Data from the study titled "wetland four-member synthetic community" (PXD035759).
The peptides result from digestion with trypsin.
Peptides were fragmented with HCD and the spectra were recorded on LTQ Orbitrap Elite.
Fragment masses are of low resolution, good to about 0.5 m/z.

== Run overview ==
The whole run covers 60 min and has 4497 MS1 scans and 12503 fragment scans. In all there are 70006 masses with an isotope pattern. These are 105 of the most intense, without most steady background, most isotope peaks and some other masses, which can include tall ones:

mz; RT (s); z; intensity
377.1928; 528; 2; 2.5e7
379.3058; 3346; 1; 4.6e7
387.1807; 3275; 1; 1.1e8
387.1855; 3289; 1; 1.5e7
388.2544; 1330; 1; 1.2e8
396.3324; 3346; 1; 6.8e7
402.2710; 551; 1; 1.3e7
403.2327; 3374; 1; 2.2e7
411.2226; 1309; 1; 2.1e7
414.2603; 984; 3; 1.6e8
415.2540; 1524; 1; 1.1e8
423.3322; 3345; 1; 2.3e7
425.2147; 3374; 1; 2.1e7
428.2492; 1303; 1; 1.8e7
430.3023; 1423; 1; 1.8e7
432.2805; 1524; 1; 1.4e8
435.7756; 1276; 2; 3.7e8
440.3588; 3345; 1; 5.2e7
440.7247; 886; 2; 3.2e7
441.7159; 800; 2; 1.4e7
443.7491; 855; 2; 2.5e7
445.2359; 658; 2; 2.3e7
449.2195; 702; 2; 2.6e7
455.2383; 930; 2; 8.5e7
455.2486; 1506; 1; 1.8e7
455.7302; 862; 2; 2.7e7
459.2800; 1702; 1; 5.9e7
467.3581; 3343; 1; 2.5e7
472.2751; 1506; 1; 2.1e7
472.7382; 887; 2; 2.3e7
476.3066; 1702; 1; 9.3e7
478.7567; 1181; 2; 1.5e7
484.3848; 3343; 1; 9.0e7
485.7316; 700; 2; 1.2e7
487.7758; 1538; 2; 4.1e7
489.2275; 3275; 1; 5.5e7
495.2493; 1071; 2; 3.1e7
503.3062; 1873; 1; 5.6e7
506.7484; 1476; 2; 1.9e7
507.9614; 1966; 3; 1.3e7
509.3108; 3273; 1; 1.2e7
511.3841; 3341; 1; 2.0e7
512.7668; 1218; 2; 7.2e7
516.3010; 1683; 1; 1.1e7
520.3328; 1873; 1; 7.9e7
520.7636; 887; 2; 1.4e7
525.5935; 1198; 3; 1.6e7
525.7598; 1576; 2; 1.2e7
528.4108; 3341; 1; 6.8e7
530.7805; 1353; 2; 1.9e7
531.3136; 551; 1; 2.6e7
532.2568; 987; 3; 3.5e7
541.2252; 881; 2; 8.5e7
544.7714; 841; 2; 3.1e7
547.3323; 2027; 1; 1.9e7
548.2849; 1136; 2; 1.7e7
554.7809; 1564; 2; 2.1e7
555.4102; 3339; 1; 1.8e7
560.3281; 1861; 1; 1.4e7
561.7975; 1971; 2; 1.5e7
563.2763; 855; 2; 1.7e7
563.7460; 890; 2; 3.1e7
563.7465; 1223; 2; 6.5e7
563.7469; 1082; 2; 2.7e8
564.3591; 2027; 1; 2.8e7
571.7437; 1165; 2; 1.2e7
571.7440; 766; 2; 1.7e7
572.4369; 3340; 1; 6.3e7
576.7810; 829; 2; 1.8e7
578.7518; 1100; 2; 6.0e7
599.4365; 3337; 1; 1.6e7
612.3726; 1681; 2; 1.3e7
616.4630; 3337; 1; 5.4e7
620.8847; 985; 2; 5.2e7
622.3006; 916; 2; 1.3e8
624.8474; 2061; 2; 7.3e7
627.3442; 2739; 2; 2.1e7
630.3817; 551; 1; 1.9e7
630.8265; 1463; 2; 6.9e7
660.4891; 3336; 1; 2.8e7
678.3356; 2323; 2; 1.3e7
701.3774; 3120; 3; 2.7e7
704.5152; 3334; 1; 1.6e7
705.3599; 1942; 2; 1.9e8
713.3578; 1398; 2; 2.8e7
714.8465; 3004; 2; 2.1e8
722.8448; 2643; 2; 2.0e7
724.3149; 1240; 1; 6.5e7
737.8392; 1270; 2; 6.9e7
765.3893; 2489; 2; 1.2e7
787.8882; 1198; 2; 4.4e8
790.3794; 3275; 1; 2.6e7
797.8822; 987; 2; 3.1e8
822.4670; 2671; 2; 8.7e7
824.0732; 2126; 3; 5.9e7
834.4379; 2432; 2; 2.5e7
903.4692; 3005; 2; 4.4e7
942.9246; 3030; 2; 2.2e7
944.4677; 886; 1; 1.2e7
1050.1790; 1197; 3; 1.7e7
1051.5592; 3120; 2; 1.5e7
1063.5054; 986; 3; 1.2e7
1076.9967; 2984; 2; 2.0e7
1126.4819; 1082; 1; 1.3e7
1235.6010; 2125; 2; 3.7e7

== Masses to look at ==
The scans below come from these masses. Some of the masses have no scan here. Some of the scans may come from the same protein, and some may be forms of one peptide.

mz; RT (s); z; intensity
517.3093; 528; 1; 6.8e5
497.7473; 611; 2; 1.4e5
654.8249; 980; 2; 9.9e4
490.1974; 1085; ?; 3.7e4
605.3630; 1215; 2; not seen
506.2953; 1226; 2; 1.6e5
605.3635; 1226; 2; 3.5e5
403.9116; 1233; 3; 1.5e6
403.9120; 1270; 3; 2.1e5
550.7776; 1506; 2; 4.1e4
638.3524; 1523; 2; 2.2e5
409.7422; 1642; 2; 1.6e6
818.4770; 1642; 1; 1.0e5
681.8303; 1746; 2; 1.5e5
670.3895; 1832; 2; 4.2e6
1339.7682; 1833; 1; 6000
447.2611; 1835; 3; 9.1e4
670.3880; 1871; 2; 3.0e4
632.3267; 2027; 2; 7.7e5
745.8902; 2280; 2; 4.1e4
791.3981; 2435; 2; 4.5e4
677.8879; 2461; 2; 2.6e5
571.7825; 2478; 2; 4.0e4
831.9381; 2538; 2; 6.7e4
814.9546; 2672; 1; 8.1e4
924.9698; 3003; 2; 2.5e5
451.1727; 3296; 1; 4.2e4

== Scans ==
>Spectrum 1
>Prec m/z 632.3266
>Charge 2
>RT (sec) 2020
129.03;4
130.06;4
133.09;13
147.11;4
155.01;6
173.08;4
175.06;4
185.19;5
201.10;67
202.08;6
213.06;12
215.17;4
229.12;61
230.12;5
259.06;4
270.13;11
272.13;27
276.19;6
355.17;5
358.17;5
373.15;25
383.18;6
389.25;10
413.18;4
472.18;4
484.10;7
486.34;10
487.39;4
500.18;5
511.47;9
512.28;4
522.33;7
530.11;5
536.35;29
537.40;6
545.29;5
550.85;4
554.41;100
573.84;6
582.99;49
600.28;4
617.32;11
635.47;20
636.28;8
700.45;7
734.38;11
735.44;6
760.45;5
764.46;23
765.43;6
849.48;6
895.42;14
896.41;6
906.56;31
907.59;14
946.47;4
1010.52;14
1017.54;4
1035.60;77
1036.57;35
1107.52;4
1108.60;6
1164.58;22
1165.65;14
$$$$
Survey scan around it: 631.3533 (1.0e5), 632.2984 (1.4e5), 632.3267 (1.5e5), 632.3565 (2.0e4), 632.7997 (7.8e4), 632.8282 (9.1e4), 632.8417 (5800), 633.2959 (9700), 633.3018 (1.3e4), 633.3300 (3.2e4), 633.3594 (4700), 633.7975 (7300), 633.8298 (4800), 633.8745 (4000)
Ions assigned:
y1: 147.11
y2: 276.19
y3: 389.25
y4: 536.35
y5: 635.47
y6: 734.38
y7: 849.48
y8: 906.56
y9: 1035.60
y10: 1164.58
y10^2: 582.99
b2: 229.12
b3: 358.17
b5: 530.11
y1-18: 129.03
y2-17: 259.06
y5-18: 617.32
y9-18: 1017.54
a2: 201.10
a7: 700.45
y4 M+1: 537.40
y5 M+1: 636.28
y6 M+1: 735.44
y8 M+1: 907.59
y9 M+1: 1036.57
y10 M+1: 1165.65
Sequences that fit:
  VQ[+0.9840]EGDVVFLEK 99%
Source protein: Large ribosomal subunit protein bL21 (rplU, B8I176)

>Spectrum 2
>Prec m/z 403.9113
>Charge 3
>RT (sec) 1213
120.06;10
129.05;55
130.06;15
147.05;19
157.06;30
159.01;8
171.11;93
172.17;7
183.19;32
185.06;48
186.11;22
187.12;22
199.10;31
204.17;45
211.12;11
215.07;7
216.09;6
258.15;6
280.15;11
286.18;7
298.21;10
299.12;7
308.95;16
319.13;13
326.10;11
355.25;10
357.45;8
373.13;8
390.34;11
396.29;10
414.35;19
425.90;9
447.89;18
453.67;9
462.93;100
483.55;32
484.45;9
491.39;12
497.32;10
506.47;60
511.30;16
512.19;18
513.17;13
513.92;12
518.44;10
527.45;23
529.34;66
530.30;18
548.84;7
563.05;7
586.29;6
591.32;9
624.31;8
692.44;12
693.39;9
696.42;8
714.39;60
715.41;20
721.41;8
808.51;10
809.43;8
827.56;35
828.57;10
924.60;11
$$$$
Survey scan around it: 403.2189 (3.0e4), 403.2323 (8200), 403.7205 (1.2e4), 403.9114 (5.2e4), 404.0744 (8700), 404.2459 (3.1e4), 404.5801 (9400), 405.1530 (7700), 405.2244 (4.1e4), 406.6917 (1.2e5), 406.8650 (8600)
Ions assigned:
y1: 147.05
y2: 204.17
y3: 319.13
y5: 529.34
y7: 714.39
y8: 827.56
y8^2: 414.35
y9: 924.60
y9^2: 462.93
y10^2: 506.47
b2: 199.10
b3: 286.18
y1-18: 129.05
y5-18: 511.30
y7-18: 696.42
a2: 171.11
a3: 258.15
a4: 355.25
y5 M+1: 530.30
y7 M+1: 715.41
y8 M+1: 828.57
Sequences that fit:
  VVSPLGKPLDGK 99%
Source protein: ATP synthase subunit alpha (atpA, B8I577)

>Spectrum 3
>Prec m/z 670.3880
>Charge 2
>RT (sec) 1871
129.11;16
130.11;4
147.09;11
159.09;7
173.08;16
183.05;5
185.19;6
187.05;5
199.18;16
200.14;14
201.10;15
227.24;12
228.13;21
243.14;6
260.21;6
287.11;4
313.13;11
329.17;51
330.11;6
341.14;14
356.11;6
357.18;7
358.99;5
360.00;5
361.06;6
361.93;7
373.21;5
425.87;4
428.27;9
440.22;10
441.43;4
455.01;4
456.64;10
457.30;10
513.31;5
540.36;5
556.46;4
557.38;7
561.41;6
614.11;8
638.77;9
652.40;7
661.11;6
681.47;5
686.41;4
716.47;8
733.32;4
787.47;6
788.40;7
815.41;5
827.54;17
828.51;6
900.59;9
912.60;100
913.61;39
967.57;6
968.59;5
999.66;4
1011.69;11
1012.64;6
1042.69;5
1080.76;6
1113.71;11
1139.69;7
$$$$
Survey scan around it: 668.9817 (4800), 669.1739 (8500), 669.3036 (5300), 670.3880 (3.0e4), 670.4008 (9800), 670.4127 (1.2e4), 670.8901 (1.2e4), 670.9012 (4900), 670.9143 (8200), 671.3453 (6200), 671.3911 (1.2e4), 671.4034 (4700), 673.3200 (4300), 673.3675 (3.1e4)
Ions assigned:
y7: 716.47
y8: 815.41
y9: 912.60
y10: 1011.69
y11: 1139.69
b2: 201.10
b3: 329.17
b4: 428.27
b7: 681.47
y5-18: 513.31
b2-18: 183.05
a2: 173.08
a11: 1080.76
y9 M+1: 913.61
y10 M+1: 1012.64
Sequences that fit:
  TVQVPVGQSLVGR 99%
Source protein: ATP synthase subunit alpha (atpA, B8I577)

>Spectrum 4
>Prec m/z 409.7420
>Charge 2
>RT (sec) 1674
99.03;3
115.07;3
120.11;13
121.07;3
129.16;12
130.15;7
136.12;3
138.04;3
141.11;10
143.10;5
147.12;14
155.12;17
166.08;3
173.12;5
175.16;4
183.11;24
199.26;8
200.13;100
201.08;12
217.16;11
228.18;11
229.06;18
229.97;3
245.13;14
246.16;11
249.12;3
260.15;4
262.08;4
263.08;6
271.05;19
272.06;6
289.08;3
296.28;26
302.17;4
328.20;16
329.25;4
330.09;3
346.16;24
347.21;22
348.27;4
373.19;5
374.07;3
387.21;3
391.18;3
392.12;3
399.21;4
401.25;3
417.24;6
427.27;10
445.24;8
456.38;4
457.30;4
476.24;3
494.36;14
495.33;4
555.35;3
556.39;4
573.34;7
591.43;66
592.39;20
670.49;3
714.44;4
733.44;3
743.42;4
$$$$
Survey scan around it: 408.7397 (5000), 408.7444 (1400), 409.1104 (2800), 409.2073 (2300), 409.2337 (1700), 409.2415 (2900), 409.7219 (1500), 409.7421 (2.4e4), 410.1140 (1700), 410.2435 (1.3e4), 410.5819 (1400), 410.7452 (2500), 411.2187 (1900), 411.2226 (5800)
Ions assigned:
y1: 147.12
y4: 494.36
y5: 591.43
y5^2: 296.28
b2: 228.18
y1-18: 129.16
y4-18: 476.24
b5-18: 555.35
b5-17: 556.39
a2: 200.13
immonium F: 120.11
y4 M+1: 495.33
y5 M+1: 592.39
Sequences that fit:
  NLPFTVK 99%
Source protein: Phenylacetate-coenzyme A ligase (Ccel_1392, B8I1E8)

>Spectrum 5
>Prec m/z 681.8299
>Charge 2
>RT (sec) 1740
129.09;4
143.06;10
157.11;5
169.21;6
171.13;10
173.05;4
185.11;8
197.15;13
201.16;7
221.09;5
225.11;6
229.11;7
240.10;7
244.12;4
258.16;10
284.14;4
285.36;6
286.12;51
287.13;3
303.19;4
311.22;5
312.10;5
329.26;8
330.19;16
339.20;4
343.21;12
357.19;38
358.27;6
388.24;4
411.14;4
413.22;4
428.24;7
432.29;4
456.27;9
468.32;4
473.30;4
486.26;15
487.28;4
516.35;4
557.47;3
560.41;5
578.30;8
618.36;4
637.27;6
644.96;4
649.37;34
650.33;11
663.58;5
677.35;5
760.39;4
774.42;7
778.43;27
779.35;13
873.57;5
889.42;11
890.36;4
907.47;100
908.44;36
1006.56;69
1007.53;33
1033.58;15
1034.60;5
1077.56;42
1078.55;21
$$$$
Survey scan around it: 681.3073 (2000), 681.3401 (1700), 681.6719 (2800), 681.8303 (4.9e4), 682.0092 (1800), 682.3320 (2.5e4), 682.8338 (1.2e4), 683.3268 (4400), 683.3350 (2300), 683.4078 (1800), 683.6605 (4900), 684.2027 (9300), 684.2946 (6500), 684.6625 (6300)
Ions assigned:
y3: 330.19
y4: 486.26
y5: 649.37
y6: 778.43
y7: 907.47
y8: 1006.56
y9: 1077.56
b2: 173.05
b3: 286.12
b4: 357.19
b5: 456.27
b9: 1033.58
y4-18: 468.32
y6-18: 760.39
y7-18: 889.42
b4-18: 339.20
a3: 258.16
a4: 329.26
a5: 428.24
b4 M+1: 358.27
y4 M+1: 487.28
y5 M+1: 650.33
y6 M+1: 779.35
y7 M+1: 908.44
y8 M+1: 1007.53
b9 M+1: 1034.60
y9 M+1: 1078.55
Sequences that fit:
  GDIAVEEYRPVD 99%
Source protein: ATP synthase subunit alpha (atpA, B8I577)

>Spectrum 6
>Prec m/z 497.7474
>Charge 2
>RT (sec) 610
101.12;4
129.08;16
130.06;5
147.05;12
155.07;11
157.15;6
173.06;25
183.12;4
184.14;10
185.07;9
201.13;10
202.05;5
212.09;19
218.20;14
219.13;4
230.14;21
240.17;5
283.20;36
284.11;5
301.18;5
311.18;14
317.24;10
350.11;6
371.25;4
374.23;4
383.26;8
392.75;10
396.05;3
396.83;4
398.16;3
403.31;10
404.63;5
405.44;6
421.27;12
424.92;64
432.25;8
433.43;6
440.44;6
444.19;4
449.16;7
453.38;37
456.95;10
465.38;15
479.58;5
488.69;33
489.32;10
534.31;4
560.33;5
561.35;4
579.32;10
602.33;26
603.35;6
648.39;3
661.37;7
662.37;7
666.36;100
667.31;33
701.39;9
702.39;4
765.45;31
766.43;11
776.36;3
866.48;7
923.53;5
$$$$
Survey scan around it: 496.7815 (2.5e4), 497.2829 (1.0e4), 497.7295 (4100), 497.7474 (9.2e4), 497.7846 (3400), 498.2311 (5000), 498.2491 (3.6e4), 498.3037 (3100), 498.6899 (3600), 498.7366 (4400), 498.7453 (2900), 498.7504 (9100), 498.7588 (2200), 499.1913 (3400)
Ions assigned:
y1: 147.05
y2: 218.20
y3: 317.24
y4: 432.25
y5: 579.32
y6: 666.36
y7: 765.45
y7^2: 383.26
y8: 866.48
y9: 923.53
b2: 129.08
b3: 230.14
y2-17: 201.13
y6-18: 648.39
y8-18^2: 424.92
y9-18^2: 453.38
b3-18: 212.09
b4-18: 311.18
b5-18: 398.16
a2: 101.12
a4: 301.18
precursor-18^2: 488.69
y6 M+1: 667.31
y7 M+1: 766.43
Sequences that fit:
  AGTVSM[+15.9949]DVAK 99%
Source protein: Large ribosomal subunit protein uL1 (rplA, B8I5M9)

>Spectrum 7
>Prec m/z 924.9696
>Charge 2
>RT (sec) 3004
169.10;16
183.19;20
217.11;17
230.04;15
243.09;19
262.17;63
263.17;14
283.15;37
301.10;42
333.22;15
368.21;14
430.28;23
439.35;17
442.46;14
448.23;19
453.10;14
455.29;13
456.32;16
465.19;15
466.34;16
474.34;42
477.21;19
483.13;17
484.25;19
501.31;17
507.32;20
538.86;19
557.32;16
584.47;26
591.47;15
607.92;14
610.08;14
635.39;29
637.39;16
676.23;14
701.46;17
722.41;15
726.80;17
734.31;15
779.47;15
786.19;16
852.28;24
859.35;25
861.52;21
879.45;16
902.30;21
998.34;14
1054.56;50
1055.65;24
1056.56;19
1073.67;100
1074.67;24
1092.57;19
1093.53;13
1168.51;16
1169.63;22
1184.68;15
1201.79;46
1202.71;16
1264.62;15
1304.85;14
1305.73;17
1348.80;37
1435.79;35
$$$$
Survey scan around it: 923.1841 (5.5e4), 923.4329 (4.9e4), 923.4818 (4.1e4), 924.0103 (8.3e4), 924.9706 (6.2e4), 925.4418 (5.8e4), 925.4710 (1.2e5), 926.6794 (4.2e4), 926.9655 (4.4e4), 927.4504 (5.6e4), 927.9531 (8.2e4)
Ions assigned:
y5: 477.21
y7: 635.39
y9^2: 439.35
y11: 1073.67
y13: 1201.79
y14: 1348.80
y15: 1435.79
b3: 301.10
b5: 501.31
y13-17: 1184.68
b2-18: 169.10
b3-18: 283.15
b5-17: 484.25
y11 M+1: 1074.67
y13 M+1: 1202.71
Sequences that fit:
  EGNLSFGAPVLESASVSGK 90%
Source protein: Large ribosomal subunit protein bL21 (rplU, B8I176)

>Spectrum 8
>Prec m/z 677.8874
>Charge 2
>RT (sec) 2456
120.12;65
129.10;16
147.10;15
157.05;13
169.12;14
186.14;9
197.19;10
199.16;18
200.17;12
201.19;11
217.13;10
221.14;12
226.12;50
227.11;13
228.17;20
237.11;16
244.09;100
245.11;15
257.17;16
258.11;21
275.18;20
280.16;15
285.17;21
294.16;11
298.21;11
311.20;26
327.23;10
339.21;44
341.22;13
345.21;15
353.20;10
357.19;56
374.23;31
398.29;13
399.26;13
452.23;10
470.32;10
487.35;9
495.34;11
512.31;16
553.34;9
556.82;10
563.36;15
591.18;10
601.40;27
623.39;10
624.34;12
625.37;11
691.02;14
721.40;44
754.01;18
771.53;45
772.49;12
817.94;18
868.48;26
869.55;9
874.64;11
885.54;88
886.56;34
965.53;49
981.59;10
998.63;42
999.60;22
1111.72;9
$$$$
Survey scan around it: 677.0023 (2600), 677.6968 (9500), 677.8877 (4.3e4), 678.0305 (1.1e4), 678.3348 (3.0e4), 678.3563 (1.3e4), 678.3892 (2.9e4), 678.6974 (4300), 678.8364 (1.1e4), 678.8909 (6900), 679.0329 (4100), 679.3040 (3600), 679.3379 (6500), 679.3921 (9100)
Ions assigned:
y1: 147.10
y2: 275.18
y3: 374.23
y4: 487.35
y5: 601.40
y7: 771.53
y8: 885.54
y9: 998.63
y10: 1111.72
b2: 244.09
b3: 357.19
b4: 470.32
b8: 868.48
b9: 981.59
y1-18: 129.10
y2-18: 257.17
y2-17: 258.11
b2-18: 226.12
b3-18: 339.21
b4-18: 452.23
b6-18: 623.39
b6-17: 624.34
y7 M+1: 772.49
b8 M+1: 869.55
y8 M+1: 886.56
y9 M+1: 999.60
Sequences that fit:
  ENLLNGINIVQK 99%
Source protein: Beta sliding clamp (Ccel_0002, B8I3R3)

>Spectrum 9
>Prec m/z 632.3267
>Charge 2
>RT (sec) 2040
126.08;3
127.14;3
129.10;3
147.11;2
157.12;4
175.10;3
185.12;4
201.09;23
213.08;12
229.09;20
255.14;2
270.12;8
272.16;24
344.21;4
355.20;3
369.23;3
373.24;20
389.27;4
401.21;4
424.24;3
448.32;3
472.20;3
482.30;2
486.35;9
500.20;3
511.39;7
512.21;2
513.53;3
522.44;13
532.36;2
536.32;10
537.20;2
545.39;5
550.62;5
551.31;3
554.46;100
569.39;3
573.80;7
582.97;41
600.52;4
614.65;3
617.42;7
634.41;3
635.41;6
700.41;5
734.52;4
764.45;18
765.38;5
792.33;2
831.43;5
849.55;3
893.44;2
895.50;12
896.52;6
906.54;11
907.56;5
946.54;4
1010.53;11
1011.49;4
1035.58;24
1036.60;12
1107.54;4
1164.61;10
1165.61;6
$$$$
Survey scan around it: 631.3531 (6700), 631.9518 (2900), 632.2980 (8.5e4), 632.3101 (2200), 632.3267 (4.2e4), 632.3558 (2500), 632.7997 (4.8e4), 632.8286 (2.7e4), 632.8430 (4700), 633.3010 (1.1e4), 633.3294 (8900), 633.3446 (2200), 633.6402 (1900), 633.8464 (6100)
Same precursor as scan 1 and at about the same time. Shared peaks include scan 1's y4, y5, y6, y7, y8, y9, y10 and y10^2.
Ions assigned:
y1: 147.11
y3: 389.27
y4: 536.32
y5: 635.41
y6: 734.52
y7: 849.55
y8: 906.54
y9: 1035.58
y10: 1164.61
y10^2: 582.97
b2: 229.09
y1-18: 129.10
y5-18: 617.42
y7-18: 831.43
a2: 201.09
a7: 700.41
y4 M+1: 537.20
y8 M+1: 907.56
y9 M+1: 1036.60
y10 M+1: 1165.61
Sequences that fit:
  VQ[+0.9840]EGDVVFLEK 99%
Source protein: Large ribosomal subunit protein bL21 (rplU, B8I176)

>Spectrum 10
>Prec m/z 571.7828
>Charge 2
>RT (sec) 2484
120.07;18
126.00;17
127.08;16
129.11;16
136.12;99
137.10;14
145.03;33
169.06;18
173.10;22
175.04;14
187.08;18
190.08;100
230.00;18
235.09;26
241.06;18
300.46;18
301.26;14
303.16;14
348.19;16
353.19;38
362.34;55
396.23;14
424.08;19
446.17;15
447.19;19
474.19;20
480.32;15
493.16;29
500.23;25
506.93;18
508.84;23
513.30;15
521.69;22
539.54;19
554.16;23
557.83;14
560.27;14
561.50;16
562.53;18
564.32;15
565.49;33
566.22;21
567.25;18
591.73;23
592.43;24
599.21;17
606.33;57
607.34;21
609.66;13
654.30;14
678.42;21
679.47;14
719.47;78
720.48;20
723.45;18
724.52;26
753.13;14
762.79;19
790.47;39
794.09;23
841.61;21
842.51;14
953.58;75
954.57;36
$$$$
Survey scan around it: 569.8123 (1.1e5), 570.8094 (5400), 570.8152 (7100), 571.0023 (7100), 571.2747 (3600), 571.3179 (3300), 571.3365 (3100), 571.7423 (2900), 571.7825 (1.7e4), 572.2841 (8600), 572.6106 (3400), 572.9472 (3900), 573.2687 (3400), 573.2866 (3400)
Ions assigned:
y4: 362.34
y5: 493.16
y6: 606.33
y7: 719.47
y8: 790.47
y9: 953.58
b1: 190.08
b2: 353.19
b3: 424.08
y1-18: 129.11
a3: 396.23
immonium Y: 136.12
y6 M+1: 607.34
y7 M+1: 720.48
y9 M+1: 954.57
Sequences that fit:
  [+42.0106]-M[+15.9949]YAIIMTGGK 99%
Source protein: Large ribosomal subunit protein bL21 (rplU, B8I176)

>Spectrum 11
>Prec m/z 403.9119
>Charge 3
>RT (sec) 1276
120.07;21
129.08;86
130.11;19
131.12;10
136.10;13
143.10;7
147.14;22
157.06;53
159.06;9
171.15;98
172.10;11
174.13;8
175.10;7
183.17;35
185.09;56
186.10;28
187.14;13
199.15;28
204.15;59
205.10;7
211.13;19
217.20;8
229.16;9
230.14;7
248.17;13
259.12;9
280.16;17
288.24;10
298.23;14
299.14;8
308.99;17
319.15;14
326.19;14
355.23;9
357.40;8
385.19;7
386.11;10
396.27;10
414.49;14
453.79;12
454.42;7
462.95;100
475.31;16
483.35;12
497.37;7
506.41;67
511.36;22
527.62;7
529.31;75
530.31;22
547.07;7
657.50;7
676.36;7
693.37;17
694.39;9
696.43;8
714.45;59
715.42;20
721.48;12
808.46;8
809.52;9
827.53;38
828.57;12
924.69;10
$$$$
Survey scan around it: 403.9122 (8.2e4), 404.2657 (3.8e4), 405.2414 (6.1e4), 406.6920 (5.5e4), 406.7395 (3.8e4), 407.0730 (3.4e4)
Same precursor as scan 2. Recurring here: that scan's y3, y5, y7, y8, y8^2, y9, y9^2 and y10^2.
Ions assigned:
y1: 147.14
y2: 204.15
y3: 319.15
y5: 529.31
y6: 657.50
y7: 714.45
y8: 827.53
y8^2: 414.49
y9: 924.69
y9^2: 462.95
y10^2: 506.41
b2: 199.15
y1-18: 129.08
y7-18: 696.43
y8-18: 809.52
y9-18^2: 453.79
y10-18^2: 497.37
y11-18^2: 547.07
a2: 171.15
a4: 355.23
y5 M+1: 530.31
y7 M+1: 715.42
y8 M+1: 828.57
Sequences that fit:
  VVSPLGKPLDGK 99%
Source protein: ATP synthase subunit alpha (atpA, B8I577)

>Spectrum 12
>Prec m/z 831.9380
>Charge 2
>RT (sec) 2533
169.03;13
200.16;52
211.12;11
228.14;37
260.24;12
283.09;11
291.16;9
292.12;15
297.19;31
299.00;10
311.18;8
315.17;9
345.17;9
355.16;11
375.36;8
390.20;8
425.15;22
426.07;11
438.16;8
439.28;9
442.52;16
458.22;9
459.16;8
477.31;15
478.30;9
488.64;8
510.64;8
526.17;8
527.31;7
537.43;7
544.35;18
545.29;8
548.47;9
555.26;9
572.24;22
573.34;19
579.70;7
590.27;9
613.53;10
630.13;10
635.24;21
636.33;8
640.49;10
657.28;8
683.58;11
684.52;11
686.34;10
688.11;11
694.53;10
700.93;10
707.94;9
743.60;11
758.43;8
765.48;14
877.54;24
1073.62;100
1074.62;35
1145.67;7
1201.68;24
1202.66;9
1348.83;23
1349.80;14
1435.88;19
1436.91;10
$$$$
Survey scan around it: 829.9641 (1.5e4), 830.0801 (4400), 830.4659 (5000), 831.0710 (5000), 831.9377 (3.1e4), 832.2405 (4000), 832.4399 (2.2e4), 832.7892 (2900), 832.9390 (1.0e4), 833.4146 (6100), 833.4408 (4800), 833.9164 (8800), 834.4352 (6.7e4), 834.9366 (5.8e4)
Compared with scan 7, the neutral mass is about 186.06 Da lighter. The peaks in common include that scan's y5, y7, y9^2, y11, y13, y14 and y15. Shifted by that mass: that scan's b5 to 315.17 (b3 here).
Ions assigned:
y3: 291.16
y4: 390.20
y5: 477.31
y6: 548.47
y7: 635.24
y9: 877.54
y9^2: 439.28
y11: 1073.62
y11^2: 537.43
y13: 1201.68
y14: 1348.83
y15: 1435.88
b2: 228.14
b3: 315.17
b6: 590.27
b2-17: 211.12
b3-18: 297.19
b6-18: 572.24
a2: 200.16
a8: 758.43
y7 M+1: 636.33
y11 M+1: 1074.62
y13 M+1: 1202.66
y14 M+1: 1349.80
y15 M+1: 1436.91
Sequences that fit:
  NLSFGAPVLESASVSGK 99%
Source protein: Large ribosomal subunit protein bL21 (rplU, B8I176)

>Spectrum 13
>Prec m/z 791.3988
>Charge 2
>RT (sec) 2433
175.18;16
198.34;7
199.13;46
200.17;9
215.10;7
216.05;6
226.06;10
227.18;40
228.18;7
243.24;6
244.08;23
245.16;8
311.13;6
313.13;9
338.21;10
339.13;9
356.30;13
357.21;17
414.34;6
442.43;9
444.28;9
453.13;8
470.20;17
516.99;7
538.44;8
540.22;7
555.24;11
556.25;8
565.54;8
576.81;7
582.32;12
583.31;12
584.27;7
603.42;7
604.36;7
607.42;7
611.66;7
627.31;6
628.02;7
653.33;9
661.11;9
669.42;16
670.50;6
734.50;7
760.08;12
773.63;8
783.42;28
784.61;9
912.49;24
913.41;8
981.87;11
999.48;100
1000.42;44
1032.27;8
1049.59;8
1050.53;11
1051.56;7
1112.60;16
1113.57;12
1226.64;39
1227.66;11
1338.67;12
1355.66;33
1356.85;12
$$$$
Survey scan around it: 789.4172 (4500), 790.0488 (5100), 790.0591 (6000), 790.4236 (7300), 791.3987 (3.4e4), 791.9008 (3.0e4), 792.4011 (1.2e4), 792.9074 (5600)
Ions assigned:
y1: 175.18
y4: 582.32
y5: 669.42
y6: 783.42
y7: 912.49
y8: 999.48
y9: 1112.60
y10: 1226.64
y11: 1355.66
b2: 227.18
b3: 356.30
b4: 470.20
y11-17: 1338.67
b4-17: 453.13
b6-17: 653.33
a2: 199.13
y2 or b3-18: 338.21
y6 M+1: 784.61
y8 M+1: 1000.42
y9 M+1: 1113.57
y11 M+1: 1356.85
Sequences that fit:
  LLENISQ[+0.9840]NSPFYR 90%
  LLENISQN[+0.9840]SPFYR 10%
Source protein: Phenylacetate-coenzyme A ligase (Ccel_1392, B8I1E8)

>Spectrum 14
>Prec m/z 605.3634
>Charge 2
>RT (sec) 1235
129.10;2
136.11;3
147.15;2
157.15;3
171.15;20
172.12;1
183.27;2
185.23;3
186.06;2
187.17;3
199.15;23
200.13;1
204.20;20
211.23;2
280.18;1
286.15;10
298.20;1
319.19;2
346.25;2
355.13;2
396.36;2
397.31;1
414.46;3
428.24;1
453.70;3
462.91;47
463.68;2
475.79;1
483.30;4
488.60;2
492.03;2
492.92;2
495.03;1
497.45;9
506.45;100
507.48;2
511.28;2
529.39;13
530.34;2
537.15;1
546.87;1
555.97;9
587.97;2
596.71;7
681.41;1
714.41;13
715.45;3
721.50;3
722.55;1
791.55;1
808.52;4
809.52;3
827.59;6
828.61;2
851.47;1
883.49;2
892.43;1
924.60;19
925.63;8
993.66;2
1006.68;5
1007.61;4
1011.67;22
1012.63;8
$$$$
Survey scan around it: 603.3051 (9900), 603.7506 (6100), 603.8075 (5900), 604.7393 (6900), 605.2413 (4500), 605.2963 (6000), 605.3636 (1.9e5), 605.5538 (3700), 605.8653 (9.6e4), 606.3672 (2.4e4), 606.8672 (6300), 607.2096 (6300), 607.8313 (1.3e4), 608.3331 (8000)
The same neutral mass as scan 2, at another charge and at about the same time. Recurring here: that scan's y2, y3, y5, y7, y8, y9, y9^2 and y10^2.
Ions assigned:
y1: 147.15
y2: 204.20
y3: 319.19
y5: 529.39
y7: 714.41
y8: 827.59
y9: 924.60
y9^2: 462.91
y10: 1011.67
y10^2: 506.45
y11^2: 555.97
b2: 199.15
b3: 286.15
b10: 1006.68
y2-17: 187.17
y5-18: 511.28
y10-18: 993.66
y10-18^2: 497.45
a2: 171.15
y5 M+1: 530.34
y7 M+1: 715.45
y8 M+1: 828.61
y9 M+1: 925.63
b10 M+1: 1007.61
y10 M+1: 1012.63
Sequences that fit:
  VVSPLGKPLDGK 99%
Source protein: ATP synthase subunit alpha (atpA, B8I577)

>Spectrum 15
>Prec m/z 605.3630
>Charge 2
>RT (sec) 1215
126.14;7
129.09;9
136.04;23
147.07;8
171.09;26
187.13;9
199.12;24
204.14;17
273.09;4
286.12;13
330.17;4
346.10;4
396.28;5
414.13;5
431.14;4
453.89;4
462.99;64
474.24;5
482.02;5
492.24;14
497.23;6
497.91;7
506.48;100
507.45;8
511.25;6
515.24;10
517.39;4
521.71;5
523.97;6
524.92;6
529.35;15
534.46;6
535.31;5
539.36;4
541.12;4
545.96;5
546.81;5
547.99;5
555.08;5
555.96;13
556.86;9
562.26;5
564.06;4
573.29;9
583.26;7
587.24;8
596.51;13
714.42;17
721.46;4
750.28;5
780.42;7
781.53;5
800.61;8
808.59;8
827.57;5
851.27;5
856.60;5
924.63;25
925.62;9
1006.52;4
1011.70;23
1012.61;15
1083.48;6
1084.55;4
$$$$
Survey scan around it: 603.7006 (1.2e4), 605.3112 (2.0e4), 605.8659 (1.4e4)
Same neutral mass as scan 2, in a different charge state and at about the same time. The peaks in common include scan 2's y1, y2, y5, y7, y8, y9, y9^2 and y10^2.
Ions assigned:
y1: 147.07
y2: 204.14
y5: 529.35
y7: 714.42
y8: 827.57
y9: 924.63
y9^2: 462.99
y10: 1011.70
y10^2: 506.48
y11^2: 555.96
b2: 199.12
b3: 286.12
b10: 1006.52
y1-18: 129.09
y2-17: 187.13
y5-18: 511.25
a2: 171.09
precursor-18^2: 596.51
y9 M+1: 925.62
y10 M+1: 1012.61
Sequences that fit:
  VVSPLGKPLDGK 99%
Source protein: ATP synthase subunit alpha (atpA, B8I577)

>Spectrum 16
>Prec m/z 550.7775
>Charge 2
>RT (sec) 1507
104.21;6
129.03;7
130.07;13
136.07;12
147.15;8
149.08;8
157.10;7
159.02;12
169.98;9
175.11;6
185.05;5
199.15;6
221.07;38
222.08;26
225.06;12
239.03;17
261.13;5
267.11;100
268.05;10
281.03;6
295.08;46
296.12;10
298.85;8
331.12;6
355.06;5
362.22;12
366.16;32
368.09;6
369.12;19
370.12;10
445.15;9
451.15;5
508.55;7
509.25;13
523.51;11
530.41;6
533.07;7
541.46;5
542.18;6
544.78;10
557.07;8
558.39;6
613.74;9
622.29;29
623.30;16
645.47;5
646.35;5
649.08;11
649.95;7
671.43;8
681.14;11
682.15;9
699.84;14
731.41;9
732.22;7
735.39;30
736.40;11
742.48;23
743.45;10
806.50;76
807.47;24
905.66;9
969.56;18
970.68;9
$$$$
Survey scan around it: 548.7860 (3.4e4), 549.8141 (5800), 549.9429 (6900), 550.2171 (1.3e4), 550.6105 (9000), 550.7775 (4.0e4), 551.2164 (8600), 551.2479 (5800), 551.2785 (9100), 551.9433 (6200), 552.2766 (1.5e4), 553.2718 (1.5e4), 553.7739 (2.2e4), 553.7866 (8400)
Ions assigned:
y1: 147.15
y3: 261.13
y4: 362.22
y5: 509.25
y6: 622.29
y7: 735.39
y8: 806.50
y9: 969.56
b2: 295.08
b3: 366.16
y1-18: 129.03
y1-17: 130.07
a2: 267.11
immonium Y: 136.07
y6 M+1: 623.30
y7 M+1: 736.40
y8 M+1: 807.47
y9 M+1: 970.68
Sequences that fit:
  MYAIIM[+15.9949]TGGK 99%
Source protein: Large ribosomal subunit protein bL21 (rplU, B8I176)

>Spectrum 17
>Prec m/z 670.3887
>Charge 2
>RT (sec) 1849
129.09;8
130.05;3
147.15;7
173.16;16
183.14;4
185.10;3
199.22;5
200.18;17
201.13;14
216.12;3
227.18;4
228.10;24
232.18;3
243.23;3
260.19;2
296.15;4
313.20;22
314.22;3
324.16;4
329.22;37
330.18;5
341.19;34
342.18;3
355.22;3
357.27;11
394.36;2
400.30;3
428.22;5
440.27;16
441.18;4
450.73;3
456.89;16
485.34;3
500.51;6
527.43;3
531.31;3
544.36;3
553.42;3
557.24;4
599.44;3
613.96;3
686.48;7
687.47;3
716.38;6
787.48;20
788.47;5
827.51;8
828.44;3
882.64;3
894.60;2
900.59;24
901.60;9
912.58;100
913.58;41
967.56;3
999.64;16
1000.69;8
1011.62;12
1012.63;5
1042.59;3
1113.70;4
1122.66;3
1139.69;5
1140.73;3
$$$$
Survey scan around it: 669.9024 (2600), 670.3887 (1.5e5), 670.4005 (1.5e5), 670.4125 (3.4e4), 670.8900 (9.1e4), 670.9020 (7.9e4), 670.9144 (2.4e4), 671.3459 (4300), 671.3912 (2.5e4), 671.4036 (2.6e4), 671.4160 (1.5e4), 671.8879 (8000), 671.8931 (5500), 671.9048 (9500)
Same precursor as scan 3 and at about the same time. Shared peaks include scan 3's b2, b3, b4, y7, y9, y10 and y11.
Ions assigned:
y2: 232.18
y5: 531.31
y7: 716.38
y9: 912.58
y9^2: 456.89
y10: 1011.62
y11: 1139.69
b2: 201.13
b3: 329.22
b4: 428.22
y3-18: 313.20
y9-18: 894.60
y11-17: 1122.66
b2-18: 183.14
a2: 173.16
a4: 400.30
y9 M+1: 913.58
y10 M+1: 1012.63
y11 M+1: 1140.73
Sequences that fit:
  TVQVPVGQSLVGR 99%
Source protein: ATP synthase subunit alpha (atpA, B8I577)

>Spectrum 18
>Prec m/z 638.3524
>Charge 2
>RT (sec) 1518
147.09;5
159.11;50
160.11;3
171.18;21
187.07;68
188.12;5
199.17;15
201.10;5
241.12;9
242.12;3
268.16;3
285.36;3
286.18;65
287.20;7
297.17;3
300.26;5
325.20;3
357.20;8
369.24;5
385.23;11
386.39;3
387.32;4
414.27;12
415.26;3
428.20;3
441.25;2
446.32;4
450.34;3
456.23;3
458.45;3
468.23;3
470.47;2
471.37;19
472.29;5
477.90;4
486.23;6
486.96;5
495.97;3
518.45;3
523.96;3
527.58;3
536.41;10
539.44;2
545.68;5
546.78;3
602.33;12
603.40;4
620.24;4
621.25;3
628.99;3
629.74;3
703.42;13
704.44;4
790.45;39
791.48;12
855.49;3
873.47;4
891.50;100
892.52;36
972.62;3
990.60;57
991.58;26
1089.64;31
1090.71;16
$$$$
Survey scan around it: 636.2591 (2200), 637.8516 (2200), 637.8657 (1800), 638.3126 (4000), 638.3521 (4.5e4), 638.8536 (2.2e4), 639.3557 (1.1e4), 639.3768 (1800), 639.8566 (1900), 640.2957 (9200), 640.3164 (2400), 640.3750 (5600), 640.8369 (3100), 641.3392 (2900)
Ions assigned:
y1: 147.09
y4: 414.27
y5: 471.37
y6: 602.33
y7: 703.42
y8: 790.45
y9: 891.50
y9^2: 446.32
y10: 990.60
y11: 1089.64
b2: 187.07
b3: 286.18
b4: 385.23
b5: 486.23
y3-17: 300.26
y9-18: 873.47
y10-18: 972.62
y11-18^2: 536.41
b3-18: 268.16
b5-18: 468.23
a2: 159.11
a4: 357.20
b4 M+1: 386.39
y4 M+1: 415.26
y5 M+1: 472.29
y6 M+1: 603.40
y7 M+1: 704.44
y8 M+1: 791.48
y9 M+1: 892.52
y10 M+1: 991.58
y11 M+1: 1090.71
Sequences that fit:
  SVVVTSTMGPGIK 99%
Source protein: Large ribosomal subunit protein uL1 (rplA, B8I5M9)

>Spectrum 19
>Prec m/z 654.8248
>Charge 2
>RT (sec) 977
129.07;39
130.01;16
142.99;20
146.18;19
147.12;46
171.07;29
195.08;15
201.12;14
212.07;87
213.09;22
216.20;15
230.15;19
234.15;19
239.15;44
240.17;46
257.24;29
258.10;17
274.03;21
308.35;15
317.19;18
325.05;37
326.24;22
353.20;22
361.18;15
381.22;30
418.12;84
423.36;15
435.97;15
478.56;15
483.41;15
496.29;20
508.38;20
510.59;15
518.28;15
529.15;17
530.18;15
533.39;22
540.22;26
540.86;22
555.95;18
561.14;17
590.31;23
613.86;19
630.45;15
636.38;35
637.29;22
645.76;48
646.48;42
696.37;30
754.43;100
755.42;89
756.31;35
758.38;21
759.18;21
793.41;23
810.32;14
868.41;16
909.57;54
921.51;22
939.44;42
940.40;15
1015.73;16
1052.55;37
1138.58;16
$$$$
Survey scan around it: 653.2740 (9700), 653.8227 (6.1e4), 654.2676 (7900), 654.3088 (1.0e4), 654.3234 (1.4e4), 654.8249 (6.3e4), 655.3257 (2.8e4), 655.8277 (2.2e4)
Ions assigned:
y1: 147.12
y3: 317.19
y4: 418.12
y5: 533.39
y6: 696.37
y7: 810.32
y8: 939.44
y9: 1052.55
b2: 257.24
y1-18: 129.07
y7-17: 793.41
b2-18: 239.15
b2-17: 240.17
b3-17: 353.20
b6-18: 758.38
precursor-18^2: 645.76
y8 M+1: 940.40
Sequences that fit:
  QQIENYDTAVK 99%
Source protein: ATP synthase subunit alpha (atpA, B8I577)

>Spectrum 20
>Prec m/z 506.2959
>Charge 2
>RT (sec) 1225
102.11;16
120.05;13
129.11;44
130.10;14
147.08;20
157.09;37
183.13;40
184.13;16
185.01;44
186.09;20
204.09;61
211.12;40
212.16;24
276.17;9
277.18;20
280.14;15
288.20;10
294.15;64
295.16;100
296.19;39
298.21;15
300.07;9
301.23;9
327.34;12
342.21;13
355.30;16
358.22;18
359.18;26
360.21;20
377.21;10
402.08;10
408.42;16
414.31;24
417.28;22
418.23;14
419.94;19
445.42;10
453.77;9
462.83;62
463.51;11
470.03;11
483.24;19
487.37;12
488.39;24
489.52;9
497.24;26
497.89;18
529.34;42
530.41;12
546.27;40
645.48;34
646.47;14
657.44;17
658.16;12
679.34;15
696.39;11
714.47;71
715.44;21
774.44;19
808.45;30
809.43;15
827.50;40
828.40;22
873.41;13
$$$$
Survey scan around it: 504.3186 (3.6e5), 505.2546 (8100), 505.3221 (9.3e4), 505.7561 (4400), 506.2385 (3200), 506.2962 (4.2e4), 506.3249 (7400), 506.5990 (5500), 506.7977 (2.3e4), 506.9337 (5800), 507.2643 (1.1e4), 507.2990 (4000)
Against scan 15, this peptide measures about 198.13 Da lighter. Shared peaks include that scan's y1, y2, y5, y7, y8 and y9^2. Moved by the same mass: scan 15's b10 to 808.45 (b8 here).
Ions assigned:
y1: 147.08
y2: 204.09
y5: 529.34
y6: 657.44
y7: 714.47
y8: 827.50
y9^2: 462.83
b2: 185.01
b3: 298.21
b4: 355.30
b5: 483.24
b8: 808.45
y1-18: 129.11
y7-18: 696.39
b3-18: 280.14
a2: 157.09
y8^2 or y4-18: 414.31
precursor-18^2: 497.24
y5 M+1: 530.41
y7 M+1: 715.44
b8 M+1: 809.43
y8 M+1: 828.40
Sequences that fit:
  SPLGKPLDGK 99%
Source protein: ATP synthase subunit alpha (atpA, B8I577)

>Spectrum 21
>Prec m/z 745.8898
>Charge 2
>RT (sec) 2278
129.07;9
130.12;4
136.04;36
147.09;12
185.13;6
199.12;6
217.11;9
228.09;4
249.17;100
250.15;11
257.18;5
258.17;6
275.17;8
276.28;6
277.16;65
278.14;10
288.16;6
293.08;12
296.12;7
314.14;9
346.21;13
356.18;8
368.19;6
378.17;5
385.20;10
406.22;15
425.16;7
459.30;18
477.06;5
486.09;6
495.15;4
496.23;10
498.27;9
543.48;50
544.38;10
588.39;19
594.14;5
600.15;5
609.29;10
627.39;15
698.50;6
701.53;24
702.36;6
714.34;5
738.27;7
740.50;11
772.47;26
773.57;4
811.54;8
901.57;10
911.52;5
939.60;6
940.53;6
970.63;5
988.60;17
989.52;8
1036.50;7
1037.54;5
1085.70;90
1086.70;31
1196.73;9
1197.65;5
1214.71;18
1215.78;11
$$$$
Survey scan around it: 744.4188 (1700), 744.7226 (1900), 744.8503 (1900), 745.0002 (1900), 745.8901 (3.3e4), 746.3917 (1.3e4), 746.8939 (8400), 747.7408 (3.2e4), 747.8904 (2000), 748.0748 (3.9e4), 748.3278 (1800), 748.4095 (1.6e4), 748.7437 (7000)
Ions assigned:
y1: 147.09
y2: 275.17
y3: 346.21
y4: 459.30
y5: 588.39
y6: 701.53
y7: 772.47
y8: 901.57
y9: 988.60
y10: 1085.70
y10^2: 543.48
y11: 1214.71
b2: 277.16
b3: 406.22
y1-18: 129.07
y2-18: 257.18
y2-17: 258.17
y9-18: 970.63
y11-18: 1196.73
a2: 249.17
a3: 378.17
immonium Y: 136.04
y7 M+1: 773.57
y9 M+1: 989.52
y10 M+1: 1086.70
y11 M+1: 1215.78
Sequences that fit:
  LYEPSEALELAQK 99%
Source protein: Large ribosomal subunit protein uL1 (rplA, B8I5M9)

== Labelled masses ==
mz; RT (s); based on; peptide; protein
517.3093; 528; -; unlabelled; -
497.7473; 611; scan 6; AGTVSM[+15.9949]DVAK; rplA
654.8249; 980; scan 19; QQIENYDTAVK; atpA
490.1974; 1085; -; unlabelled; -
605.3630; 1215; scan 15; VVSPLGKPLDGK; atpA
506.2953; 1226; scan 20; SPLGKPLDGK; atpA
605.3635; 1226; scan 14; VVSPLGKPLDGK; atpA
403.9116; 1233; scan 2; VVSPLGKPLDGK; atpA
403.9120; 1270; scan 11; VVSPLGKPLDGK; atpA
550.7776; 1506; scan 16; MYAIIM[+15.9949]TGGK; rplU
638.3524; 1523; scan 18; SVVVTSTMGPGIK; rplA
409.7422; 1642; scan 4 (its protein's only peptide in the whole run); NLPFTVK; Phenylacetate-coenzyme A ligase (B8I1E8) (rests on one peptide)
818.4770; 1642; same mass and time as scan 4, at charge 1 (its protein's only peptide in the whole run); NLPFTVK; Phenylacetate-coenzyme A ligase (B8I1E8) (rests on one peptide)
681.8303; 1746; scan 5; GDIAVEEYRPVD; atpA
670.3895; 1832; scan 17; TVQVPVGQSLVGR; atpA
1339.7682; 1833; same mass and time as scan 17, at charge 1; TVQVPVGQSLVGR; atpA
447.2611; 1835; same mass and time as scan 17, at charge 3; TVQVPVGQSLVGR; atpA
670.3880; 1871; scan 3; TVQVPVGQSLVGR; atpA
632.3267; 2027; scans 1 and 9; VQ[+0.9840]EGDVVFLEK; rplU
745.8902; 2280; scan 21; LYEPSEALELAQK; rplA
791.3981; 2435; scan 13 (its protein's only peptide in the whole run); LLENISQ[+0.9840]NSPFYR (site uncertain); Phenylacetate-coenzyme A ligase (B8I1E8) (rests on one peptide)
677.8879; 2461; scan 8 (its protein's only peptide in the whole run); ENLLNGINIVQK; Beta sliding clamp (B8I3R3) (rests on one peptide)
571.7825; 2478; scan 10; [+42.0106]-M[+15.9949]YAIIMTGGK; rplU
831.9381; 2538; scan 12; NLSFGAPVLESASVSGK; rplU
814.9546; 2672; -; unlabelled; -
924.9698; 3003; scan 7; EGNLSFGAPVLESASVSGK; rplU
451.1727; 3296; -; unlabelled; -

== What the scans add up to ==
- Scans 1, 7, 9, 10, 12 and 16: 4 peptides of Large ribosomal subunit protein bL21 (rplU, B8I176). These scans cover residues 1-10, 14-24 and 44-62 of its 103 residues.
- Scans 2, 3, 5, 11, 14, 15, 17, 19 and 20: 5 peptides of ATP synthase subunit alpha (atpA, B8I577). These scans cover residues 17-27 and 97-133 of its 505 residues.
- Scans 4 and 13: 2 peptides of Phenylacetate-coenzyme A ligase (Ccel_1392, B8I1E8). These scans cover residues 12-24 and 45-51 of its 413 residues.
- Scans 6, 18 and 21: 3 peptides of Large ribosomal subunit protein uL1 (rplA, B8I5M9). These scans cover residues 19-31, 142-151 and 211-223 of its 230 residues.